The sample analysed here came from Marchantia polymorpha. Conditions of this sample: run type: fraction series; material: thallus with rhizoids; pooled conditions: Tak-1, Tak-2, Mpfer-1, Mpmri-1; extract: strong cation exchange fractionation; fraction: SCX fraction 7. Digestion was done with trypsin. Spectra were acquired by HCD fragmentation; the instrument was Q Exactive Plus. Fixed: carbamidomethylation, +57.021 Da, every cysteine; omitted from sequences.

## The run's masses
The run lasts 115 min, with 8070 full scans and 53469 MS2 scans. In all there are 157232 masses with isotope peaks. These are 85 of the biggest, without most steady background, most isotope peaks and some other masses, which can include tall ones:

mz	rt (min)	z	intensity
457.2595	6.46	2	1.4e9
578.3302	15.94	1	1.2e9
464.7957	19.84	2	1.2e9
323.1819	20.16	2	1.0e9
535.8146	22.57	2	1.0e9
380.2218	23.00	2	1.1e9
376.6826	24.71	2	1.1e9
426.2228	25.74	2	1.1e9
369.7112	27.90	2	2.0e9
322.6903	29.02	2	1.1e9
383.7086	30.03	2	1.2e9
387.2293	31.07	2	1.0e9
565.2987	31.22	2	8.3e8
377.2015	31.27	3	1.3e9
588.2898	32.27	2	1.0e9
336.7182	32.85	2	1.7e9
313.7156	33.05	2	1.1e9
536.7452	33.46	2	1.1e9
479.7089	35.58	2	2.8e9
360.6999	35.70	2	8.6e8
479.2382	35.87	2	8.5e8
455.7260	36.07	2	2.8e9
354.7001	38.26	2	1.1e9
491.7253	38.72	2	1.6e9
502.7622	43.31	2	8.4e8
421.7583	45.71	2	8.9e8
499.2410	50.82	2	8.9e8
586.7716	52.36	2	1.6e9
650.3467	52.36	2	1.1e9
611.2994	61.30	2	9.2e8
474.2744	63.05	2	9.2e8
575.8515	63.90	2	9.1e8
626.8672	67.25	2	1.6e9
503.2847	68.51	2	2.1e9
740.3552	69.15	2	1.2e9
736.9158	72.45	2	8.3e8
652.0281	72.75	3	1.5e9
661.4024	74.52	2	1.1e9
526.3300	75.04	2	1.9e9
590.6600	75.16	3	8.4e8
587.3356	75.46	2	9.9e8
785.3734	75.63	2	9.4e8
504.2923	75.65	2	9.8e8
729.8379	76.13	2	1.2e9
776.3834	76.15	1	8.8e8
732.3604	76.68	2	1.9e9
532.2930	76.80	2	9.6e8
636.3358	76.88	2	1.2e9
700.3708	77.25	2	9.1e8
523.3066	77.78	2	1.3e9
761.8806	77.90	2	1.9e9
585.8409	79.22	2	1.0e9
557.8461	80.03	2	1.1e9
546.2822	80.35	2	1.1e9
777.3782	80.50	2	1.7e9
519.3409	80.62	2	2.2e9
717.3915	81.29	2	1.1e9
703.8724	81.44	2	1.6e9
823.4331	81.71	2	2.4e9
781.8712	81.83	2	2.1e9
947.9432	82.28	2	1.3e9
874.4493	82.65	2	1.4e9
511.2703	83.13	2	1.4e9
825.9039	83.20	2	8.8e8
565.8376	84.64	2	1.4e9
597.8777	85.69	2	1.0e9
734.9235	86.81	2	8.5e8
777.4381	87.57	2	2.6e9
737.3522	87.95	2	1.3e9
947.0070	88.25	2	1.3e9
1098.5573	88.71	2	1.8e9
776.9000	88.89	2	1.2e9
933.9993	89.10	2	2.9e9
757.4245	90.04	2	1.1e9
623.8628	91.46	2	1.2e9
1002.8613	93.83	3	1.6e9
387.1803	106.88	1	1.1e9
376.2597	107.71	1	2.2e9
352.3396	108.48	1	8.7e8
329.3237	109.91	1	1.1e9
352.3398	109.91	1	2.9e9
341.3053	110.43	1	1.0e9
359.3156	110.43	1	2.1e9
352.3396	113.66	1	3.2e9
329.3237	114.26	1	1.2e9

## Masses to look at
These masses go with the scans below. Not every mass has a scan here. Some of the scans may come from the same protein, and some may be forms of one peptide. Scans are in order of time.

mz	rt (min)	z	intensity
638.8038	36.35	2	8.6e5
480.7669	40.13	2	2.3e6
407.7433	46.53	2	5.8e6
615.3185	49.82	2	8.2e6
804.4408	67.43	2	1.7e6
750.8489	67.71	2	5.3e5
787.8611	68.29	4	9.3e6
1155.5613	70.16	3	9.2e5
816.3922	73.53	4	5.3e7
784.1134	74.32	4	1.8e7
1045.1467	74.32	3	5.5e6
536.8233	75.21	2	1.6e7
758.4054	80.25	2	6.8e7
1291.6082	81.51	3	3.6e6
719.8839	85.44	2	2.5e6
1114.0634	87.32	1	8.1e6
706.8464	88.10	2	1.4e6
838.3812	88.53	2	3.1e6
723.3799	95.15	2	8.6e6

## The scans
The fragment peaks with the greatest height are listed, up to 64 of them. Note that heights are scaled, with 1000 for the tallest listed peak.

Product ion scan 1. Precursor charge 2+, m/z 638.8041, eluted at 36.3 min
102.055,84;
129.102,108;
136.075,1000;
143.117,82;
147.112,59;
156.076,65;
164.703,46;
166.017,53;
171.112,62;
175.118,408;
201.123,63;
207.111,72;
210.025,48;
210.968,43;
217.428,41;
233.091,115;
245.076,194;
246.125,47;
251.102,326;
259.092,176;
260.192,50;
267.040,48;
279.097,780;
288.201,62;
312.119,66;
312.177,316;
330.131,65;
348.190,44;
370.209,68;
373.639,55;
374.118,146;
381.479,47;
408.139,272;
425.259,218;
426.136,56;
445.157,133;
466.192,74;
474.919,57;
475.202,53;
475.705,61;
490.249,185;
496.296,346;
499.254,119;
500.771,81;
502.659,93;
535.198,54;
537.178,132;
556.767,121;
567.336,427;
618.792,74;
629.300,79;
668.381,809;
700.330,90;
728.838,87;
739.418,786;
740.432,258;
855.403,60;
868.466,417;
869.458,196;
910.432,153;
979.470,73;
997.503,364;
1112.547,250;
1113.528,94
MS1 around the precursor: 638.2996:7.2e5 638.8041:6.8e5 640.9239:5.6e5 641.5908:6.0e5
Peptide call: YDEEATAALHR with an M+1 precursor
Estimated confidence: 99%
Also possible: n/a
Peak labels: 136.075 -> imm. Y | 668.381 -> y6 | 739.418 -> y7 | 279.097 -> b2 | 567.336 -> y5 | 868.466 -> y8 | 175.118 -> y1 | 997.503 -> y9 | 496.296 -> y4 | 251.102 -> a2 | 312.177 -> y2 | 408.139 -> b3 | 425.259 -> y3 | 245.076 -> internal DE | 490.249 -> y9-H2O++ | 259.092 -> internal EE | 374.118 -> internal DEE | 445.157 -> internal DEEA | 537.178 -> b4 | 556.767 -> y10++ | 499.254 -> y9++ | 102.055 -> imm. E | 629.300 -> parent-H2O++ | 370.209 -> y7++ | 312.119 -> internal EEA-H2O | 330.131 -> internal EEA

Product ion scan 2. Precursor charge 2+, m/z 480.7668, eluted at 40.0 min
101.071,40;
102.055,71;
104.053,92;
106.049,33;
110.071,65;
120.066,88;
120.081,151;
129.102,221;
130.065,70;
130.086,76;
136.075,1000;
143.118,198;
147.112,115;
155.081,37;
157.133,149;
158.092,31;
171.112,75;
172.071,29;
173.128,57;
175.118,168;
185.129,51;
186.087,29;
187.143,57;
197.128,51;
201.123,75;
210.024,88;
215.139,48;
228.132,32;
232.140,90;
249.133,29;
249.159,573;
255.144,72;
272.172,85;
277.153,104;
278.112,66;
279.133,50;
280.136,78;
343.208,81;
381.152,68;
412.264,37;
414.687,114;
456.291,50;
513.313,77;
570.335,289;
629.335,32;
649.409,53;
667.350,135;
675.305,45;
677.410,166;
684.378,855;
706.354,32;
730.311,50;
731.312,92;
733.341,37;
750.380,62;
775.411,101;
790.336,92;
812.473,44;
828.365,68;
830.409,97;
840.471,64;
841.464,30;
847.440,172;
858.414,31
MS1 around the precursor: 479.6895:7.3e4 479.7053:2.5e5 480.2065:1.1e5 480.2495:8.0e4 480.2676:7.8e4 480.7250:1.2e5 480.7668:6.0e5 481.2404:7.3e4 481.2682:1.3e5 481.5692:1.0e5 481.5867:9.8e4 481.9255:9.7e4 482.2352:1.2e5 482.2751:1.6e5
Peptide call: LYNGGLAPR
Estimated confidence: 99%
Also possible: n/a
Peak labels: 136.075 -> imm. Y | 684.378 -> y7 | 249.159 -> a2 | 570.335 -> y6 | 143.118 -> internal GL-CO | 847.440 -> y8 | 175.118 -> y1 | 157.133 -> internal LA-CO | 667.350 -> y7-NH3 | 277.153 -> b2 | 830.409 -> y8-NH3 | 272.172 -> y2 | 343.208 -> y3 | 513.313 -> y5 | 171.112 -> internal GL | 255.144 -> y2-NH3 | 278.112 -> internal YN | 185.129 -> internal LA | 456.291 -> y4 | 228.132 -> internal GGL | 158.092 -> y1-NH3 | 172.071 -> internal NG

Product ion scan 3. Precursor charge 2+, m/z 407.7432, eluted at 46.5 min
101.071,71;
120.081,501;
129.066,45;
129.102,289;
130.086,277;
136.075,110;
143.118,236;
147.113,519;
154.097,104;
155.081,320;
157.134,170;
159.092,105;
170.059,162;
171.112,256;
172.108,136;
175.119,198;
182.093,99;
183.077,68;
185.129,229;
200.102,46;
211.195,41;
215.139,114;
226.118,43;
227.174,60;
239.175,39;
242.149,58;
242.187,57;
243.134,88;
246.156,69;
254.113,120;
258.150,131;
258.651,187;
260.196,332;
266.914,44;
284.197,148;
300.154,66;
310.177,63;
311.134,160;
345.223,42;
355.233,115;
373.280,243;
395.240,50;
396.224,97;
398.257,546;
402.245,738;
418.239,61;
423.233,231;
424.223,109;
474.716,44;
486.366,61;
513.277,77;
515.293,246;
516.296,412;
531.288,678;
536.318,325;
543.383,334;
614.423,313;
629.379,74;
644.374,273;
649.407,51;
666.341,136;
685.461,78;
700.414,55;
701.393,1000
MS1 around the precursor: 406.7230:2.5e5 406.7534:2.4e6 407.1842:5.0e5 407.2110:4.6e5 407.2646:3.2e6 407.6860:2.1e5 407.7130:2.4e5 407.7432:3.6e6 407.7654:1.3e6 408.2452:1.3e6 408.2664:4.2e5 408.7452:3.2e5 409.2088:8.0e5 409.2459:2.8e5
Peptide call: LGLEGVAR
Estimated confidence: 99%
Also possible: n/a
Peak labels: 701.393 -> y7 | 402.245 -> y4 | 531.288 -> y5 | 644.374 -> y6 | 171.112 -> b2 | 143.118 -> a2 | 175.119 -> y1 | 284.197 -> b3 | 513.277 -> y5-H2O | 246.156 -> y2 | 300.154 -> internal GLE | 345.223 -> y3
Looks chimeric with: QAAGLLLK (2+, m/z 407.26): 147.113 -> y1 | 200.102 -> b2 | 260.196 -> y2 | 373.280 -> y3 | 486.366 -> y4 | 543.383 -> y5 | 614.423 -> y6 | 685.461 -> y7

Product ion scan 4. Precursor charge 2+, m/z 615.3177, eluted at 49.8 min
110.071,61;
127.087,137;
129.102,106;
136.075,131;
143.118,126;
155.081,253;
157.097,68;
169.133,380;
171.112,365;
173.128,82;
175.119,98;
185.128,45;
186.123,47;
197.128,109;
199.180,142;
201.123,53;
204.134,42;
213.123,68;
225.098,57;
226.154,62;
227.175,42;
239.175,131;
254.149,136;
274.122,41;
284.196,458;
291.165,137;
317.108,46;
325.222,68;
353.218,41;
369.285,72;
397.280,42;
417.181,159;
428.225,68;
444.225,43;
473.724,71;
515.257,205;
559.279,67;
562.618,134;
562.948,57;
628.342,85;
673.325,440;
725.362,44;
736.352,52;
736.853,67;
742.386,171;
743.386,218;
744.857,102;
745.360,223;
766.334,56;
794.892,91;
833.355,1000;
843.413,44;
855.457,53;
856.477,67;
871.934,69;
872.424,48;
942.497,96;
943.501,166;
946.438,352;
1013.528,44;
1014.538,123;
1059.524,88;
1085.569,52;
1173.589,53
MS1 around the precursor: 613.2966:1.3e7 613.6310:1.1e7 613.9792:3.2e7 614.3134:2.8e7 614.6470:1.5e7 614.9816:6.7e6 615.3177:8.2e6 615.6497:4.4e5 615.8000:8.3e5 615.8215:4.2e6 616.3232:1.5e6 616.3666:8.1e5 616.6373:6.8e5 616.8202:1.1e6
Peptide call: VALICGGPSAER
Estimated confidence: 99%
Also possible: n/a
Peak labels: 833.355 -> y8 | 284.196 -> b3 | 673.325 -> y7 | 171.112 -> b2 | 946.438 -> y9 | 155.081 -> internal GP | 417.181 -> y8++ | 199.180 -> internal LI-CO | 127.087 -> internal GP-CO | 143.118 -> a2 | 175.119 -> y1 | 1059.524 -> y10 | 369.285 -> a4 | 473.724 -> y9++ | 559.279 -> y5 | 185.128 -> internal AL | 444.225 -> internal LICG | 227.175 -> internal LI | 397.280 -> b4 | 274.122 -> internal IC
Looks chimeric with: VGPVSNDSAASLNISHSGK (3+, m/z 613.98): 157.097 -> b2 | 204.134 -> y2 | 254.149 -> b3 | 291.165 -> y3 | 353.218 -> b4 | 428.225 -> y4 | 515.257 -> y5 | 628.342 -> y6 | 742.386 -> y7 | 942.497 -> y9 | 1013.528 -> y10

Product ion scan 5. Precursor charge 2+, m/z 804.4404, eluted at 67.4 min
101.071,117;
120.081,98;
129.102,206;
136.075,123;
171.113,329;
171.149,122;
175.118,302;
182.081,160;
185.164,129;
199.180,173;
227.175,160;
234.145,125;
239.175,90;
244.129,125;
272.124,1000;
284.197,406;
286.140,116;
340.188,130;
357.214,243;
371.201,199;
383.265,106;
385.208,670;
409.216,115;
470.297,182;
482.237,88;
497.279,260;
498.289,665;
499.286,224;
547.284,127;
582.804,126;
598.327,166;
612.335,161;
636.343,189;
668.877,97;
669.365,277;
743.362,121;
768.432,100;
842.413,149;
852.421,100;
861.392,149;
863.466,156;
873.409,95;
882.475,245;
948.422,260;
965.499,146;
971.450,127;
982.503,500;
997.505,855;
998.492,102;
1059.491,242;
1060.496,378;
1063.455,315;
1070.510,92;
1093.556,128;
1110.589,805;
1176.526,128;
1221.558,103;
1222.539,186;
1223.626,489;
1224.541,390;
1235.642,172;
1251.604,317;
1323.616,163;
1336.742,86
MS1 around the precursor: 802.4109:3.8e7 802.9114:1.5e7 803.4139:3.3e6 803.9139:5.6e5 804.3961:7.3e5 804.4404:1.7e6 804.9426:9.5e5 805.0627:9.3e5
Peptide call: GDVILIDNVAVQHSK
Estimated confidence: 99%
Also possible: n/a
Peak labels: 272.124 -> b3 | 997.505 -> y9 | 1110.589 -> y10 | 385.208 -> b4 | 498.289 -> b5 | 669.365 -> y6 | 882.475 -> y8 | 357.214 -> a4 | 129.102 -> y1-H2O | 371.201 -> y3 | 470.297 -> a5 | 598.327 -> y5 | 612.335 -> y11++ | 1093.556 -> y10-NH3 | 547.284 -> y10-NH3++ | 234.145 -> y2 | 244.129 -> a3 | 101.071 -> imm. Q | 768.432 -> y7 | 668.877 -> y12++ | 482.237 -> y4-NH3 | 1336.742 -> y12

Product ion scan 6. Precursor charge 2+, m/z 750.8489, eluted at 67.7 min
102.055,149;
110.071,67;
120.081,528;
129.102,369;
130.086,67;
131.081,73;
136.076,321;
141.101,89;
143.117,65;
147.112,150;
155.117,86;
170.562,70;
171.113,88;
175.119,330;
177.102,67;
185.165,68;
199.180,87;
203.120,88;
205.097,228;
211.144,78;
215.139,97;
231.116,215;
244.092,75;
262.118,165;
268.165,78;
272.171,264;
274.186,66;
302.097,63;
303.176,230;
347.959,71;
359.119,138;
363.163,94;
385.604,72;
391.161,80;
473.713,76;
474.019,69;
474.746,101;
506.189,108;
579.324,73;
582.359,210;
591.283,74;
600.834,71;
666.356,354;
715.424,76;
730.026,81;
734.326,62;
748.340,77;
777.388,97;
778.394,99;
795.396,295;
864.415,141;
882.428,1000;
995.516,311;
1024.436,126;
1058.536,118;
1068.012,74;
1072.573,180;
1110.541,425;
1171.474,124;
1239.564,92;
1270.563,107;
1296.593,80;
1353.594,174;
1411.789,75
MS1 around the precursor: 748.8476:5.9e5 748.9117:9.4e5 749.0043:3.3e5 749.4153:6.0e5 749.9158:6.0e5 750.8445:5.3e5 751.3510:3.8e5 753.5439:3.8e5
Peptide call: FGGEDLSESYIQR
Estimated confidence: 99%
Also possible: n/a
Peak labels: 882.428 -> y7 | 120.081 -> imm. F | 1110.541 -> y9 | 666.356 -> y5 | 175.119 -> y1 | 136.076 -> imm. Y | 995.516 -> y8 | 795.396 -> y6 | 303.176 -> y2 | 205.097 -> b2 | 262.118 -> b3 | 102.055 -> imm. E | 864.415 -> y7-H2O | 359.119 -> internal GGED | 506.189 -> b5 | 777.388 -> y6-H2O | 363.163 -> a4 | 391.161 -> b4 | 1296.593 -> y11 | 244.092 -> internal GGE | 579.324 -> y4 | 177.102 -> a2 | 302.097 -> internal GED

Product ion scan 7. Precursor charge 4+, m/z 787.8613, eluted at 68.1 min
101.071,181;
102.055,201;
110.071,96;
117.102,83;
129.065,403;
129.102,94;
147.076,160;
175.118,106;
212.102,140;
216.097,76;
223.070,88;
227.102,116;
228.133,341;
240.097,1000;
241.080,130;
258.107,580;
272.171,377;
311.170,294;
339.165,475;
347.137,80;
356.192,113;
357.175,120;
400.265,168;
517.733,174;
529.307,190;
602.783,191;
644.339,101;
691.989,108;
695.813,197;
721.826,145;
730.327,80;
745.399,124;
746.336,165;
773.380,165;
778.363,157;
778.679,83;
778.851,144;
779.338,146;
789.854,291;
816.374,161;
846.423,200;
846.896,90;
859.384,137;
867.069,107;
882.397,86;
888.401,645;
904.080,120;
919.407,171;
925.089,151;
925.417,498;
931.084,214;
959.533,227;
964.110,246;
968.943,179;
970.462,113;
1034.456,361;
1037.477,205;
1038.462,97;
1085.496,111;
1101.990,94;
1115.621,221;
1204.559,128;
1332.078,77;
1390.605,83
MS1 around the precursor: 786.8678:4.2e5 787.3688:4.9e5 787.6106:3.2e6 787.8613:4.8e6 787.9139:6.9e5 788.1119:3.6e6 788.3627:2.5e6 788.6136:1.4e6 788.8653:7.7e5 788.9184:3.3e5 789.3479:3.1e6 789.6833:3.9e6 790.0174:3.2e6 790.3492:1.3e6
Peptide call: EQVQSELMEHSSALSTGEGINM(+15.99)EDEKPR with an M+1 precursor
Estimated confidence: 99%
Also possible: n/a
Peak labels: 240.097 -> b2-H2O | 888.401 -> y24+++ | 258.107 -> b2 | 925.417 -> y17++ | 339.165 -> b3-H2O | 272.171 -> y2 | 1034.456 -> y8 | 228.133 -> internal QV | 789.854 -> y14++ | 964.110 -> y26+++ | 931.084 -> y25+++ | 1037.477 -> y19++ | 102.055 -> a1 | 695.813 -> y12++ | 602.783 -> y10++ | 529.307 -> y4 | 101.071 -> imm. Q | 968.943 -> y18++ | 517.733 -> y8++ | 400.265 -> y3 | 746.336 -> y13++ | 773.380 -> y6 | 816.374 -> y22+++ | 859.384 -> y23+++ | 241.080 -> b2-NH3 | 1204.559 -> y10 | 357.175 -> b3 | 356.192 -> internal QVQ | 970.462 -> y8-CH4SO | 691.989 -> y19+++ | 175.118 -> y1 | 644.339 -> y5 | 110.071 -> imm. H | 1101.990 -> y20++ | 1390.605 -> y12 | 778.679 -> y21+++ | 1332.078 -> y24++ | 216.097 -> internal QS

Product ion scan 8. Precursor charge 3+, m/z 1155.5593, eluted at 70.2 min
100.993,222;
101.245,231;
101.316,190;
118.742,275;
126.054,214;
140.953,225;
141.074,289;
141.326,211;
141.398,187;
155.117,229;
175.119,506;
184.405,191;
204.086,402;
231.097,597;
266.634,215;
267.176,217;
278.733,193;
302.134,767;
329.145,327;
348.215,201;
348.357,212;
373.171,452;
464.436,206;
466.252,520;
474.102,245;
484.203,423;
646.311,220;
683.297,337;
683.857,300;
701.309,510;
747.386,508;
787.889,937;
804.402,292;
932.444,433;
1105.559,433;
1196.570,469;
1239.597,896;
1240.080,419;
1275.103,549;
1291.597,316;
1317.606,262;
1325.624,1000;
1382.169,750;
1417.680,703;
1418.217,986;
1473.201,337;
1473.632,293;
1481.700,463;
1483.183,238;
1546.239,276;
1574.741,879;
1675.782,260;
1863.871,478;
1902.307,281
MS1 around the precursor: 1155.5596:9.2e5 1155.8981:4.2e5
Peptide call: TEAAEQALTASSAQQLSTTPSVTSGNQGPPSPGHR with an M+1 precursor
Estimated confidence: 90%
Also possible: n/a
Peak labels: 1325.624 -> y27++ | 787.889 -> y16++ | 1239.597 -> y25++ | 1574.741 -> y16 | 302.134 -> b3 | 1382.169 -> y28++ | 1417.680 -> y29++ | 231.097 -> b2 | 1275.103 -> y26++ | 466.252 -> y4 | 701.309 -> b7 | 747.386 -> y7 | 175.119 -> y1 | 1863.871 -> y19 | 1481.700 -> y30++ | 373.171 -> b4 | 932.444 -> y19++ | 484.203 -> b5-H2O | 683.297 -> b7-H2O | 1473.201 -> y30-NH3++ | 329.145 -> internal AEQ | 1291.597 -> y13 | 804.402 -> y8 | 1546.239 -> y31++ | 1675.782 -> y17 | 646.311 -> y13++

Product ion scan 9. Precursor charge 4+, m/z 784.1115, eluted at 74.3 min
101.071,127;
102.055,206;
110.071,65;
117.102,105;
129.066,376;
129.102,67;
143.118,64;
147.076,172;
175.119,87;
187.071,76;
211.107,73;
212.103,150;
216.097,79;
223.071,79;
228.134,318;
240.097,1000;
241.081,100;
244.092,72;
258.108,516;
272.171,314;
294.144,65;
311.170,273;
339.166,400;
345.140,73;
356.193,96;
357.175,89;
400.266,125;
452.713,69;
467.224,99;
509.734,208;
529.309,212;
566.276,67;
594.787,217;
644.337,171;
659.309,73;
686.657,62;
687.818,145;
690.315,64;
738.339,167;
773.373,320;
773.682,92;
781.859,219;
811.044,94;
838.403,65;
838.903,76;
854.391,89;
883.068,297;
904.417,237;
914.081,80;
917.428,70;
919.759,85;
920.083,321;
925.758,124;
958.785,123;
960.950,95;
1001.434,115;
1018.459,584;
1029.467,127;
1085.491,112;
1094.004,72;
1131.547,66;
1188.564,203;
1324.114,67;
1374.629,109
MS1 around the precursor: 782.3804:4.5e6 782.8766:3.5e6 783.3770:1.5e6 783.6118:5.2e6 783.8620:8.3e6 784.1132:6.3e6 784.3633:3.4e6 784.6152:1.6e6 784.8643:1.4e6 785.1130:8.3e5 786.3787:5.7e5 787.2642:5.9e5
Peptide call: EQVQSELMEHSSALSTGEGINMEDEKPR with an M+2 precursor
Estimated confidence: 99%
Also possible: n/a
Peak labels: 240.097 -> b2-H2O | 1018.459 -> y8 | 258.108 -> b2 | 339.166 -> b3-H2O | 773.373 -> y6 | 228.134 -> internal QV | 272.171 -> y2 | 883.068 -> y24+++ | 904.417 -> y7 | 781.859 -> y14++ | 594.787 -> y10++ | 529.309 -> y4 | 509.734 -> y8++ | 102.055 -> a1 | 1188.564 -> y10 | 644.337 -> y5 | 738.339 -> y13++ | 687.818 -> y12++ | 101.071 -> imm. Q | 400.266 -> y3 | 925.758 -> y25+++ | 958.785 -> y26+++ | 1001.434 -> y8-NH3 | 1085.491 -> y20-NH3++ | 1374.629 -> y12 | 241.081 -> b2-NH3 | 467.224 -> b4-H2O | 356.193 -> internal QVQ | 960.950 -> y18++ | 811.044 -> y22+++ | 357.175 -> b3 | 175.119 -> y1 | 216.097 -> internal QS | 838.903 -> y15++ isotope | 187.071 -> internal GE | 345.140 -> internal QSE | 659.309 -> y11++ | 244.092 -> internal GEG | 1094.004 -> y20++ | 917.428 -> y17++ | 452.713 -> y7++ | 566.276 -> y9++ | 1131.547 -> y9 | 838.403 -> y15++ | 110.071 -> imm. H | 686.657 -> y19+++

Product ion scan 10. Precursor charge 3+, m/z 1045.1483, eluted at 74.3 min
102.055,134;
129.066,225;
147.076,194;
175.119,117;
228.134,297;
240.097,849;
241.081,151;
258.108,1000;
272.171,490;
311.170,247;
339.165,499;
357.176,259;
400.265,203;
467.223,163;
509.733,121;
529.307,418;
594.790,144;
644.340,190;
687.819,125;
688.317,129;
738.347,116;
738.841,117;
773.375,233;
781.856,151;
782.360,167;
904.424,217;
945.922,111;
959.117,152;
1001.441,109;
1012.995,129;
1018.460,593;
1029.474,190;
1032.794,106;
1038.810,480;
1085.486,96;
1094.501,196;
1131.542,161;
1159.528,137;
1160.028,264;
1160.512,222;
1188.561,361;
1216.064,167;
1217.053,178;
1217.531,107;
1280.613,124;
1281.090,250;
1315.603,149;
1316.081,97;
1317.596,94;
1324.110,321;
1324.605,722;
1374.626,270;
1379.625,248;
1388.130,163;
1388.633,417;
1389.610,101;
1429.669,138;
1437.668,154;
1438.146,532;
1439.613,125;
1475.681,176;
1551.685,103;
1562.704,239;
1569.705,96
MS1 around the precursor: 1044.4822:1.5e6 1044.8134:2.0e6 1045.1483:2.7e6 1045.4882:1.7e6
Peptide call: EQVQSELMEHSSALSTGEGINMEDEKPR with an M+2 precursor
Estimated confidence: 99%
Also possible: n/a
Peak labels: 258.108 -> b2 | 240.097 -> b2-H2O | 1324.605 -> y24++ isotope | 1018.460 -> y8 | 339.165 -> b3-H2O | 272.171 -> y2 | 1038.810 -> parent-NH3+++ | 529.307 -> y4 | 1388.633 -> y25++ isotope | 1188.561 -> y10 | 1324.110 -> y24++ | 228.134 -> internal QV | 1374.626 -> y12 | 1160.028 -> y21++ isotope | 357.176 -> b3 | 1379.625 -> y25-NH3++ | 1562.704 -> y14 | 773.375 -> y6 | 904.424 -> y7 | 400.265 -> y3 | 644.340 -> y5 | 1029.474 -> y19++ | 1475.681 -> y13 | 782.360 -> y14++ isotope | 1216.064 -> y22++ | 467.223 -> b4-H2O | 1388.130 -> y25++ | 1131.542 -> y9 | 1437.668 -> y26++ | 241.081 -> b2-NH3 | 781.856 -> y14++ | 1315.603 -> y24-NH3++ | 594.790 -> y10++ | 1159.528 -> y21++ | 102.055 -> a1 | 688.317 -> y12++ isotope | 1439.613 -> b13-NH3 | 687.819 -> y12++ | 509.733 -> y8++ | 175.119 -> y1 | 738.347 -> y13++ | 1001.441 -> y8-NH3 | 1551.685 -> b14-H2O | 1569.705 -> b14 | 1085.486 -> y20-NH3++ | 1317.596 -> y11

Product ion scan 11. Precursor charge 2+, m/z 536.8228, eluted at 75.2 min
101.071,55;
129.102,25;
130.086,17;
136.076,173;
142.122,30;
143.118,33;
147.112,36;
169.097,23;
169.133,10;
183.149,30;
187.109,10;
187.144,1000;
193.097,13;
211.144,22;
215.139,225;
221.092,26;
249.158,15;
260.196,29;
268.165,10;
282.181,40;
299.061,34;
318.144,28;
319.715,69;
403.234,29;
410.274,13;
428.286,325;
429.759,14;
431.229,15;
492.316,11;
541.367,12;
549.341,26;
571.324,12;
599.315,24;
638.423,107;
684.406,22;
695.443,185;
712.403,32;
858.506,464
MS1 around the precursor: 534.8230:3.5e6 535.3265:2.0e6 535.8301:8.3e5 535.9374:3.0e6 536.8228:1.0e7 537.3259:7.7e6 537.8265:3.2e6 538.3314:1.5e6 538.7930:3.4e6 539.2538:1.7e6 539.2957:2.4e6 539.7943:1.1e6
Peptide call: TIYGPLPALK
Estimated confidence: 99%
Also possible: n/a
Peak labels: 187.144 -> a2 | 858.506 -> y8 | 428.286 -> y4 | 215.139 -> b2 | 695.443 -> y7 | 136.076 -> imm. Y | 638.423 -> y6 | 319.715 -> y6++ | 282.181 -> internal LPA | 147.112 -> y1 | 183.149 -> internal PL-CO | 260.196 -> y2 | 318.144 -> internal YGP | 221.092 -> internal YG | 129.102 -> y1-H2O | 169.097 -> internal PA | 211.144 -> internal PL | 130.086 -> y1-NH3 | 431.229 -> internal IYGP | 429.759 -> y8++ | 193.097 -> internal YG-CO | 410.274 -> y4-H2O | 541.367 -> y5 | 492.316 -> internal PLPAL | 268.165 -> internal GPL

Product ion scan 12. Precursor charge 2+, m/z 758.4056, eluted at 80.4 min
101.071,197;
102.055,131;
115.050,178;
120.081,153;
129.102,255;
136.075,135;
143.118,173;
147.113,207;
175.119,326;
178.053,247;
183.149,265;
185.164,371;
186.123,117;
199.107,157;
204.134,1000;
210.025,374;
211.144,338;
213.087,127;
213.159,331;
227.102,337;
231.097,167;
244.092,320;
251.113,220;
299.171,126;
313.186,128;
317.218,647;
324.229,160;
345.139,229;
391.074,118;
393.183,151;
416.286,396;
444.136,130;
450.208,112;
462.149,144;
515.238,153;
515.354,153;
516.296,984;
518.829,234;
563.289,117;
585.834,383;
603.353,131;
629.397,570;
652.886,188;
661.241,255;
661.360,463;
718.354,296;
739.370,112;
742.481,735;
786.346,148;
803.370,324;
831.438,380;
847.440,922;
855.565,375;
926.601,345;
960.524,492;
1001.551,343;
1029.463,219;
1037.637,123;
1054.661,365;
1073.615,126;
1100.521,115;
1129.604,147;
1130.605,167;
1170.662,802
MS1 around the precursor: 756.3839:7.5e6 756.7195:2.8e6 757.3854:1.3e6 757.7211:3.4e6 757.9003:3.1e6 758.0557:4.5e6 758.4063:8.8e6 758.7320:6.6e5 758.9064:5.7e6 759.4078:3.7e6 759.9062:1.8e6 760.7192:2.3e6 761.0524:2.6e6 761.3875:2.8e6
Peptide call: GGETPLLWSNSVVR with an M+1 precursor
Estimated confidence: 99%
Also possible: n/a
Peak labels: 847.440 -> y7 | 1170.662 -> y10 | 960.524 -> y8 | 661.360 -> y6 | 585.834 -> y10++ | 175.119 -> y1 | 244.092 -> b3 | 345.139 -> b4 | 115.050 -> b2 | 324.229 -> internal PLL | 102.055 -> imm. E | 1073.615 -> y9

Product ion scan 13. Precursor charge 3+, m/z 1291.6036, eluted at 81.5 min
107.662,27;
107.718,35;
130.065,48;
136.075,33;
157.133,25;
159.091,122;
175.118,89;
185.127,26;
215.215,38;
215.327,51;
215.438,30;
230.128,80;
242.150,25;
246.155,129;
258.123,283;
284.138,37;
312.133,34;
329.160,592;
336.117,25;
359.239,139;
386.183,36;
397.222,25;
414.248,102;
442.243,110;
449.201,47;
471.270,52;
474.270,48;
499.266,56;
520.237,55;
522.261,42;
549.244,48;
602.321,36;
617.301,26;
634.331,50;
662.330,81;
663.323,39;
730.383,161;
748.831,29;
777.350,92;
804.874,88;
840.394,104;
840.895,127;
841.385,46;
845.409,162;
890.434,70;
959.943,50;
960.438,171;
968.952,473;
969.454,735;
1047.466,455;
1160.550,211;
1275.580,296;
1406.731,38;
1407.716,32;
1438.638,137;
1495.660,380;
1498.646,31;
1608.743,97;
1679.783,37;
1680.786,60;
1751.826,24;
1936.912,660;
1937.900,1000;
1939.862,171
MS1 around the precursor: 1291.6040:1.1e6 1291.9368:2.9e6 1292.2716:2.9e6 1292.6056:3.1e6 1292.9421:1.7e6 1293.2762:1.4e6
Peptide call: no confident match

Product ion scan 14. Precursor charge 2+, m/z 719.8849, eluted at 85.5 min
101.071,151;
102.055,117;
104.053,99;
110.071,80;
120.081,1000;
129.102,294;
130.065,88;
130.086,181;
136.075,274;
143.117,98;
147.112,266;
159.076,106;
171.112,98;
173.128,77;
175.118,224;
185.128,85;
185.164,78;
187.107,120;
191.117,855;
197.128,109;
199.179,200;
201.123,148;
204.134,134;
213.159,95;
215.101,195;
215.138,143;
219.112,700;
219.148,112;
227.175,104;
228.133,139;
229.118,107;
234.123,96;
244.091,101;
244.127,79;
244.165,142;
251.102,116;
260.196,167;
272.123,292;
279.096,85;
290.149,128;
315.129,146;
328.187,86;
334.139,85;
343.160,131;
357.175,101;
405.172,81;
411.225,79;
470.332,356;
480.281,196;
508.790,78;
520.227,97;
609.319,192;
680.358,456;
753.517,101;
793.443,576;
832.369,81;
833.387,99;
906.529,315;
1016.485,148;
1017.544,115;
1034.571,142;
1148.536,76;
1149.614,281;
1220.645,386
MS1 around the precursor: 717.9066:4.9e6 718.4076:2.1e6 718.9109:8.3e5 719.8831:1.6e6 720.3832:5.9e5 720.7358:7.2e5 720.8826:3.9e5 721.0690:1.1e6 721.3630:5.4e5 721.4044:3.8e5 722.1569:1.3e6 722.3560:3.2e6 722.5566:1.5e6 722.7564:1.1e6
Peptide call: AFADQLLAEGYLK
Estimated confidence: 99%
Also possible: n/a
Peak labels: 120.081 -> imm. F | 191.117 -> a2 | 219.112 -> b2 | 793.443 -> y7 | 680.358 -> y6 | 1220.645 -> y11 | 906.529 -> y8 | 129.102 -> y1-H2O | 1149.614 -> y10 | 136.075 -> imm. Y | 147.112 -> y1 | 199.179 -> internal LL-CO | 480.281 -> y4 | 609.319 -> y5 | 130.086 -> y1-NH3 | 260.196 -> y2 | 101.071 -> imm. Q | 1016.485 -> b10 | 315.129 -> internal ADQ | 1034.571 -> y9 | 290.149 -> b3 | 102.055 -> imm. E | 1017.544 -> y9-NH3 | 227.175 -> internal LL | 244.091 -> internal DQ | 357.175 -> internal DQL | 334.139 -> internal FAD | 185.128 -> internal LA | 405.172 -> b4 | 508.790 -> y9-H2O++

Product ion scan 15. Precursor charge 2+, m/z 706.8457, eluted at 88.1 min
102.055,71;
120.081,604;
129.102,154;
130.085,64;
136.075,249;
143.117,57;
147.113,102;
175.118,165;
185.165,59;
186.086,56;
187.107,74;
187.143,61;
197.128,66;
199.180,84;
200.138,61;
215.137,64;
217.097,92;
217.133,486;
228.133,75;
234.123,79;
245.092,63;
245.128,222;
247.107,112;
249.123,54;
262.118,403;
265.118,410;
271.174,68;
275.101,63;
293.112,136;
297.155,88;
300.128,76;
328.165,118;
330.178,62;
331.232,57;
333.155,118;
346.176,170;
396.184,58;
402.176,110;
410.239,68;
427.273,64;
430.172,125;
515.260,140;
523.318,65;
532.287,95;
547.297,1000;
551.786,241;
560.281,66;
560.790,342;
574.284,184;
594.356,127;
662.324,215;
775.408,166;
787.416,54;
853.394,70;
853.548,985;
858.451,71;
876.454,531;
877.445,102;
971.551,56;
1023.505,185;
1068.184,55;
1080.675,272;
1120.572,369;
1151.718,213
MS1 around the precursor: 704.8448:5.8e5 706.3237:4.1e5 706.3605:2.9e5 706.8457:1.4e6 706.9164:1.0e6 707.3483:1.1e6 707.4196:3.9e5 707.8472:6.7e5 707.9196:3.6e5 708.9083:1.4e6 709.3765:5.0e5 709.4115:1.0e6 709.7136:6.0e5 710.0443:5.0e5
Peptide call: EYPFTLDPFQR
Estimated confidence: 99%
Also possible: n/a
Peak labels: 547.297 -> y4 | 120.081 -> imm. F | 876.454 -> y7 | 217.133 -> internal PF-CO | 265.118 -> a2 | 1120.572 -> y9 | 560.790 -> y9++ | 136.075 -> imm. Y | 551.786 -> y9-H2O++ | 245.128 -> internal PF | 662.324 -> y5 | 574.284 -> internal PFTLD | 346.176 -> internal PFT | 775.408 -> y6 | 175.118 -> y1 | 293.112 -> b2 | 328.165 -> internal PFT-H2O | 858.451 -> y7-H2O | 102.055 -> a1 | 197.128 -> internal TL-H2O | 215.137 -> internal TL | 275.101 -> b2-H2O | 187.143 -> internal TL-CO | 249.123 -> internal FT

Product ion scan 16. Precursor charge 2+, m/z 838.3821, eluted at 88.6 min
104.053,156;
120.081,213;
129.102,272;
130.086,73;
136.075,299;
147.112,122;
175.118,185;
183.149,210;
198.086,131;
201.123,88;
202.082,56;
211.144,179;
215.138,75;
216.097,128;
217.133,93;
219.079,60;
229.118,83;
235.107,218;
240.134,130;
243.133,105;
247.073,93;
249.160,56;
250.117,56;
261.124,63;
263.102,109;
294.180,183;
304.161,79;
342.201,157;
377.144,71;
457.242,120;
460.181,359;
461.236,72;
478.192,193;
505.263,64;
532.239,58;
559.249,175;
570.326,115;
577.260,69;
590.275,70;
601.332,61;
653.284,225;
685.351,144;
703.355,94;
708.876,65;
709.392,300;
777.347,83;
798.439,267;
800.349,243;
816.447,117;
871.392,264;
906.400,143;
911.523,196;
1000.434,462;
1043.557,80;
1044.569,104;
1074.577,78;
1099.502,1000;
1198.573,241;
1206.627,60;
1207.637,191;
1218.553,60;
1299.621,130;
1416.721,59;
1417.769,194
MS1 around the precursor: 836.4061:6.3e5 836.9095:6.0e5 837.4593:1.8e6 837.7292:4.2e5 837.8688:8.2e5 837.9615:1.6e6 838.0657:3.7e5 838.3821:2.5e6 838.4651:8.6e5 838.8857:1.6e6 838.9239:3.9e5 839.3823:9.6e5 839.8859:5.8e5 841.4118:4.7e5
Peptide call: DFNTVVEAFGYEER
Estimated confidence: 99%
Also possible: n/a
Peak labels: 1099.502 -> y9 | 1000.434 -> y8 | 460.181 -> b4-H2O | 136.075 -> imm. Y | 871.392 -> y7 | 800.349 -> y6 | 1198.573 -> y10 | 653.284 -> y5 | 235.107 -> a2 | 120.081 -> imm. F | 478.192 -> b4 | 175.118 -> y1 | 559.249 -> b5-H2O | 198.086 -> internal NT-H2O | 1299.621 -> y11 | 216.097 -> internal NT | 263.102 -> b2 | 201.123 -> internal TV | 229.118 -> internal VE | 304.161 -> y2 | 377.144 -> b3 | 577.260 -> b5
Looks chimeric with: GTVPLYNLLIEENAK (2+, m/z 837.46): 147.112 -> y1 | 461.236 -> y4 | 590.275 -> y5 | 703.355 -> y6 | 816.447 -> y7 | 1206.627 -> y10

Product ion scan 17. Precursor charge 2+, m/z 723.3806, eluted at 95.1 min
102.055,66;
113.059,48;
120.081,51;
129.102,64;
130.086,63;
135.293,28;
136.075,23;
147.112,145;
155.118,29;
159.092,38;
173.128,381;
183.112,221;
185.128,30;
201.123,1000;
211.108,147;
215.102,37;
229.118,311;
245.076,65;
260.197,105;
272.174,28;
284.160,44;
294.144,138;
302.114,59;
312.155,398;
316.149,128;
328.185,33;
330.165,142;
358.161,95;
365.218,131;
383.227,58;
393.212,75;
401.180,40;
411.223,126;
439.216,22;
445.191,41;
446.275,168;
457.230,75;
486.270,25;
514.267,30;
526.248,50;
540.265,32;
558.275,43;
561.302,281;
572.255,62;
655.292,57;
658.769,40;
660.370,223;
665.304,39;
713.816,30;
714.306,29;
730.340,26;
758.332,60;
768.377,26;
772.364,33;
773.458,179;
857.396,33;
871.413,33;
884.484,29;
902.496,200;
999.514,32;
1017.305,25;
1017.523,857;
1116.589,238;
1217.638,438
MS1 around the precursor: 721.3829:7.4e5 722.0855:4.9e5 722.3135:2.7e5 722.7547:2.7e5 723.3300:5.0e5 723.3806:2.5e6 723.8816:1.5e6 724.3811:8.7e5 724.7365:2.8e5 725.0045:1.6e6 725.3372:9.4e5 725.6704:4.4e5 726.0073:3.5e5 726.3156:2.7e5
Peptide call: EVTVDELVDWIK
Estimated confidence: 99%
Also possible: n/a
Peak labels: 201.123 -> a2 | 1017.523 -> y8 | 1217.638 -> y10 | 312.155 -> b3-H2O | 229.118 -> b2 | 561.302 -> y4 | 1116.589 -> y9 | 660.370 -> y5 | 902.496 -> y7 | 773.458 -> y6 | 446.275 -> y3 | 211.108 -> b2-H2O | 147.112 -> y1 | 330.165 -> b3 | 316.149 -> internal TVD | 411.223 -> b4-H2O | 260.197 -> y2 | 358.161 -> internal DEL | 457.230 -> internal VDEL | 102.055 -> a1 | 245.076 -> internal DE | 129.102 -> y1-H2O | 130.086 -> y1-NH3 | 302.114 -> internal DW | 655.292 -> b6-H2O | 526.248 -> b5-H2O | 445.191 -> internal TVDE | 401.180 -> internal VDW | 159.092 -> imm. W | 215.102 -> internal VD | 328.185 -> internal LVD | 999.514 -> y8-H2O | 514.267 -> internal LVDW | 884.484 -> y7-H2O | 768.377 -> b7-H2O

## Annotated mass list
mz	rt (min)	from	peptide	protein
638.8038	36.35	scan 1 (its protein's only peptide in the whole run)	YDEEATAALHR with an M+1 precursor	MRH domain-containing protein (A0A176VYZ1) (rests on one peptide)
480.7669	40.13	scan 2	LYNGGLAPR	TauD/TfdA-like domain-containing protein (A0A176W2M6)
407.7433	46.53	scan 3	LGLEGVAR	ATP-grasp domain-containing protein (A0AAF6BK97)
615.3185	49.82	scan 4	VALICGGPSAER	ATP-grasp domain-containing protein (A0AAF6BK97)
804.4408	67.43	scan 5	GDVILIDNVAVQHSK	TauD/TfdA-like domain-containing protein (A0A176W2M6)
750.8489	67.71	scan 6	FGGEDLSESYIQR	TauD/TfdA-like domain-containing protein (A0A176W2M6)
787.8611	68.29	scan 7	EQVQSELMEHSSALSTGEGINM(+15.99)EDEKPR with an M+1 precursor	ATP-grasp domain-containing protein (A0AAF6BK97)
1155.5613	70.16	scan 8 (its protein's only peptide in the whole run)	TEAAEQALTASSAQQLSTTPSVTSGNQGPPSPGHR with an M+1 precursor	Uncharacterized protein (A0A176VYF8) (rests on one peptide)
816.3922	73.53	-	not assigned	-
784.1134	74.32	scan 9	EQVQSELMEHSSALSTGEGINMEDEKPR with an M+2 precursor	ATP-grasp domain-containing protein (A0AAF6BK97)
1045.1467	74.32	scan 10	EQVQSELMEHSSALSTGEGINMEDEKPR with an M+2 precursor	ATP-grasp domain-containing protein (A0AAF6BK97)
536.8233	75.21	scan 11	TIYGPLPALK	TauD/TfdA-like domain-containing protein (A0A176W2M6)
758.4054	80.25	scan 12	GGETPLLWSNSVVR with an M+1 precursor	TauD/TfdA-like domain-containing protein (A0A176W2M6)
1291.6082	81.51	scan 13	not assigned	-
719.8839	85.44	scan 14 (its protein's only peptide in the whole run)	AFADQLLAEGYLK	ATP-dependent DNA helicase (A0A176W8T9) (rests on one peptide)
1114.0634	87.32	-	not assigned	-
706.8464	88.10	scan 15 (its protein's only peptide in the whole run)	EYPFTLDPFQR	Uncharacterized protein (A0A176WJL1) (rests on one peptide)
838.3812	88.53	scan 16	DFNTVVEAFGYEER	TauD/TfdA-like domain-containing protein (A0A176W2M6)
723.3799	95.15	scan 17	EVTVDELVDWIK	TauD/TfdA-like domain-containing protein (A0A176W2M6)

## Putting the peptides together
- Scans 2, 5, 6, 11, 12, 16 and 17: 7 peptides of TauD/TfdA-like domain-containing protein (AXG93_815s1170, A0A176W2M6). These scans cover residues 34-45, 73-95, 141-154, 178-190, 227-236 and 305-319 of its 436 residues.
- Scans 3, 4, 7, 9 and 10: 3 peptides of ATP-grasp domain-containing protein (Mp_5g20000, A0AAF6BK97). These scans cover residues 100-111, 600-627 and 914-921 of its 984 residues.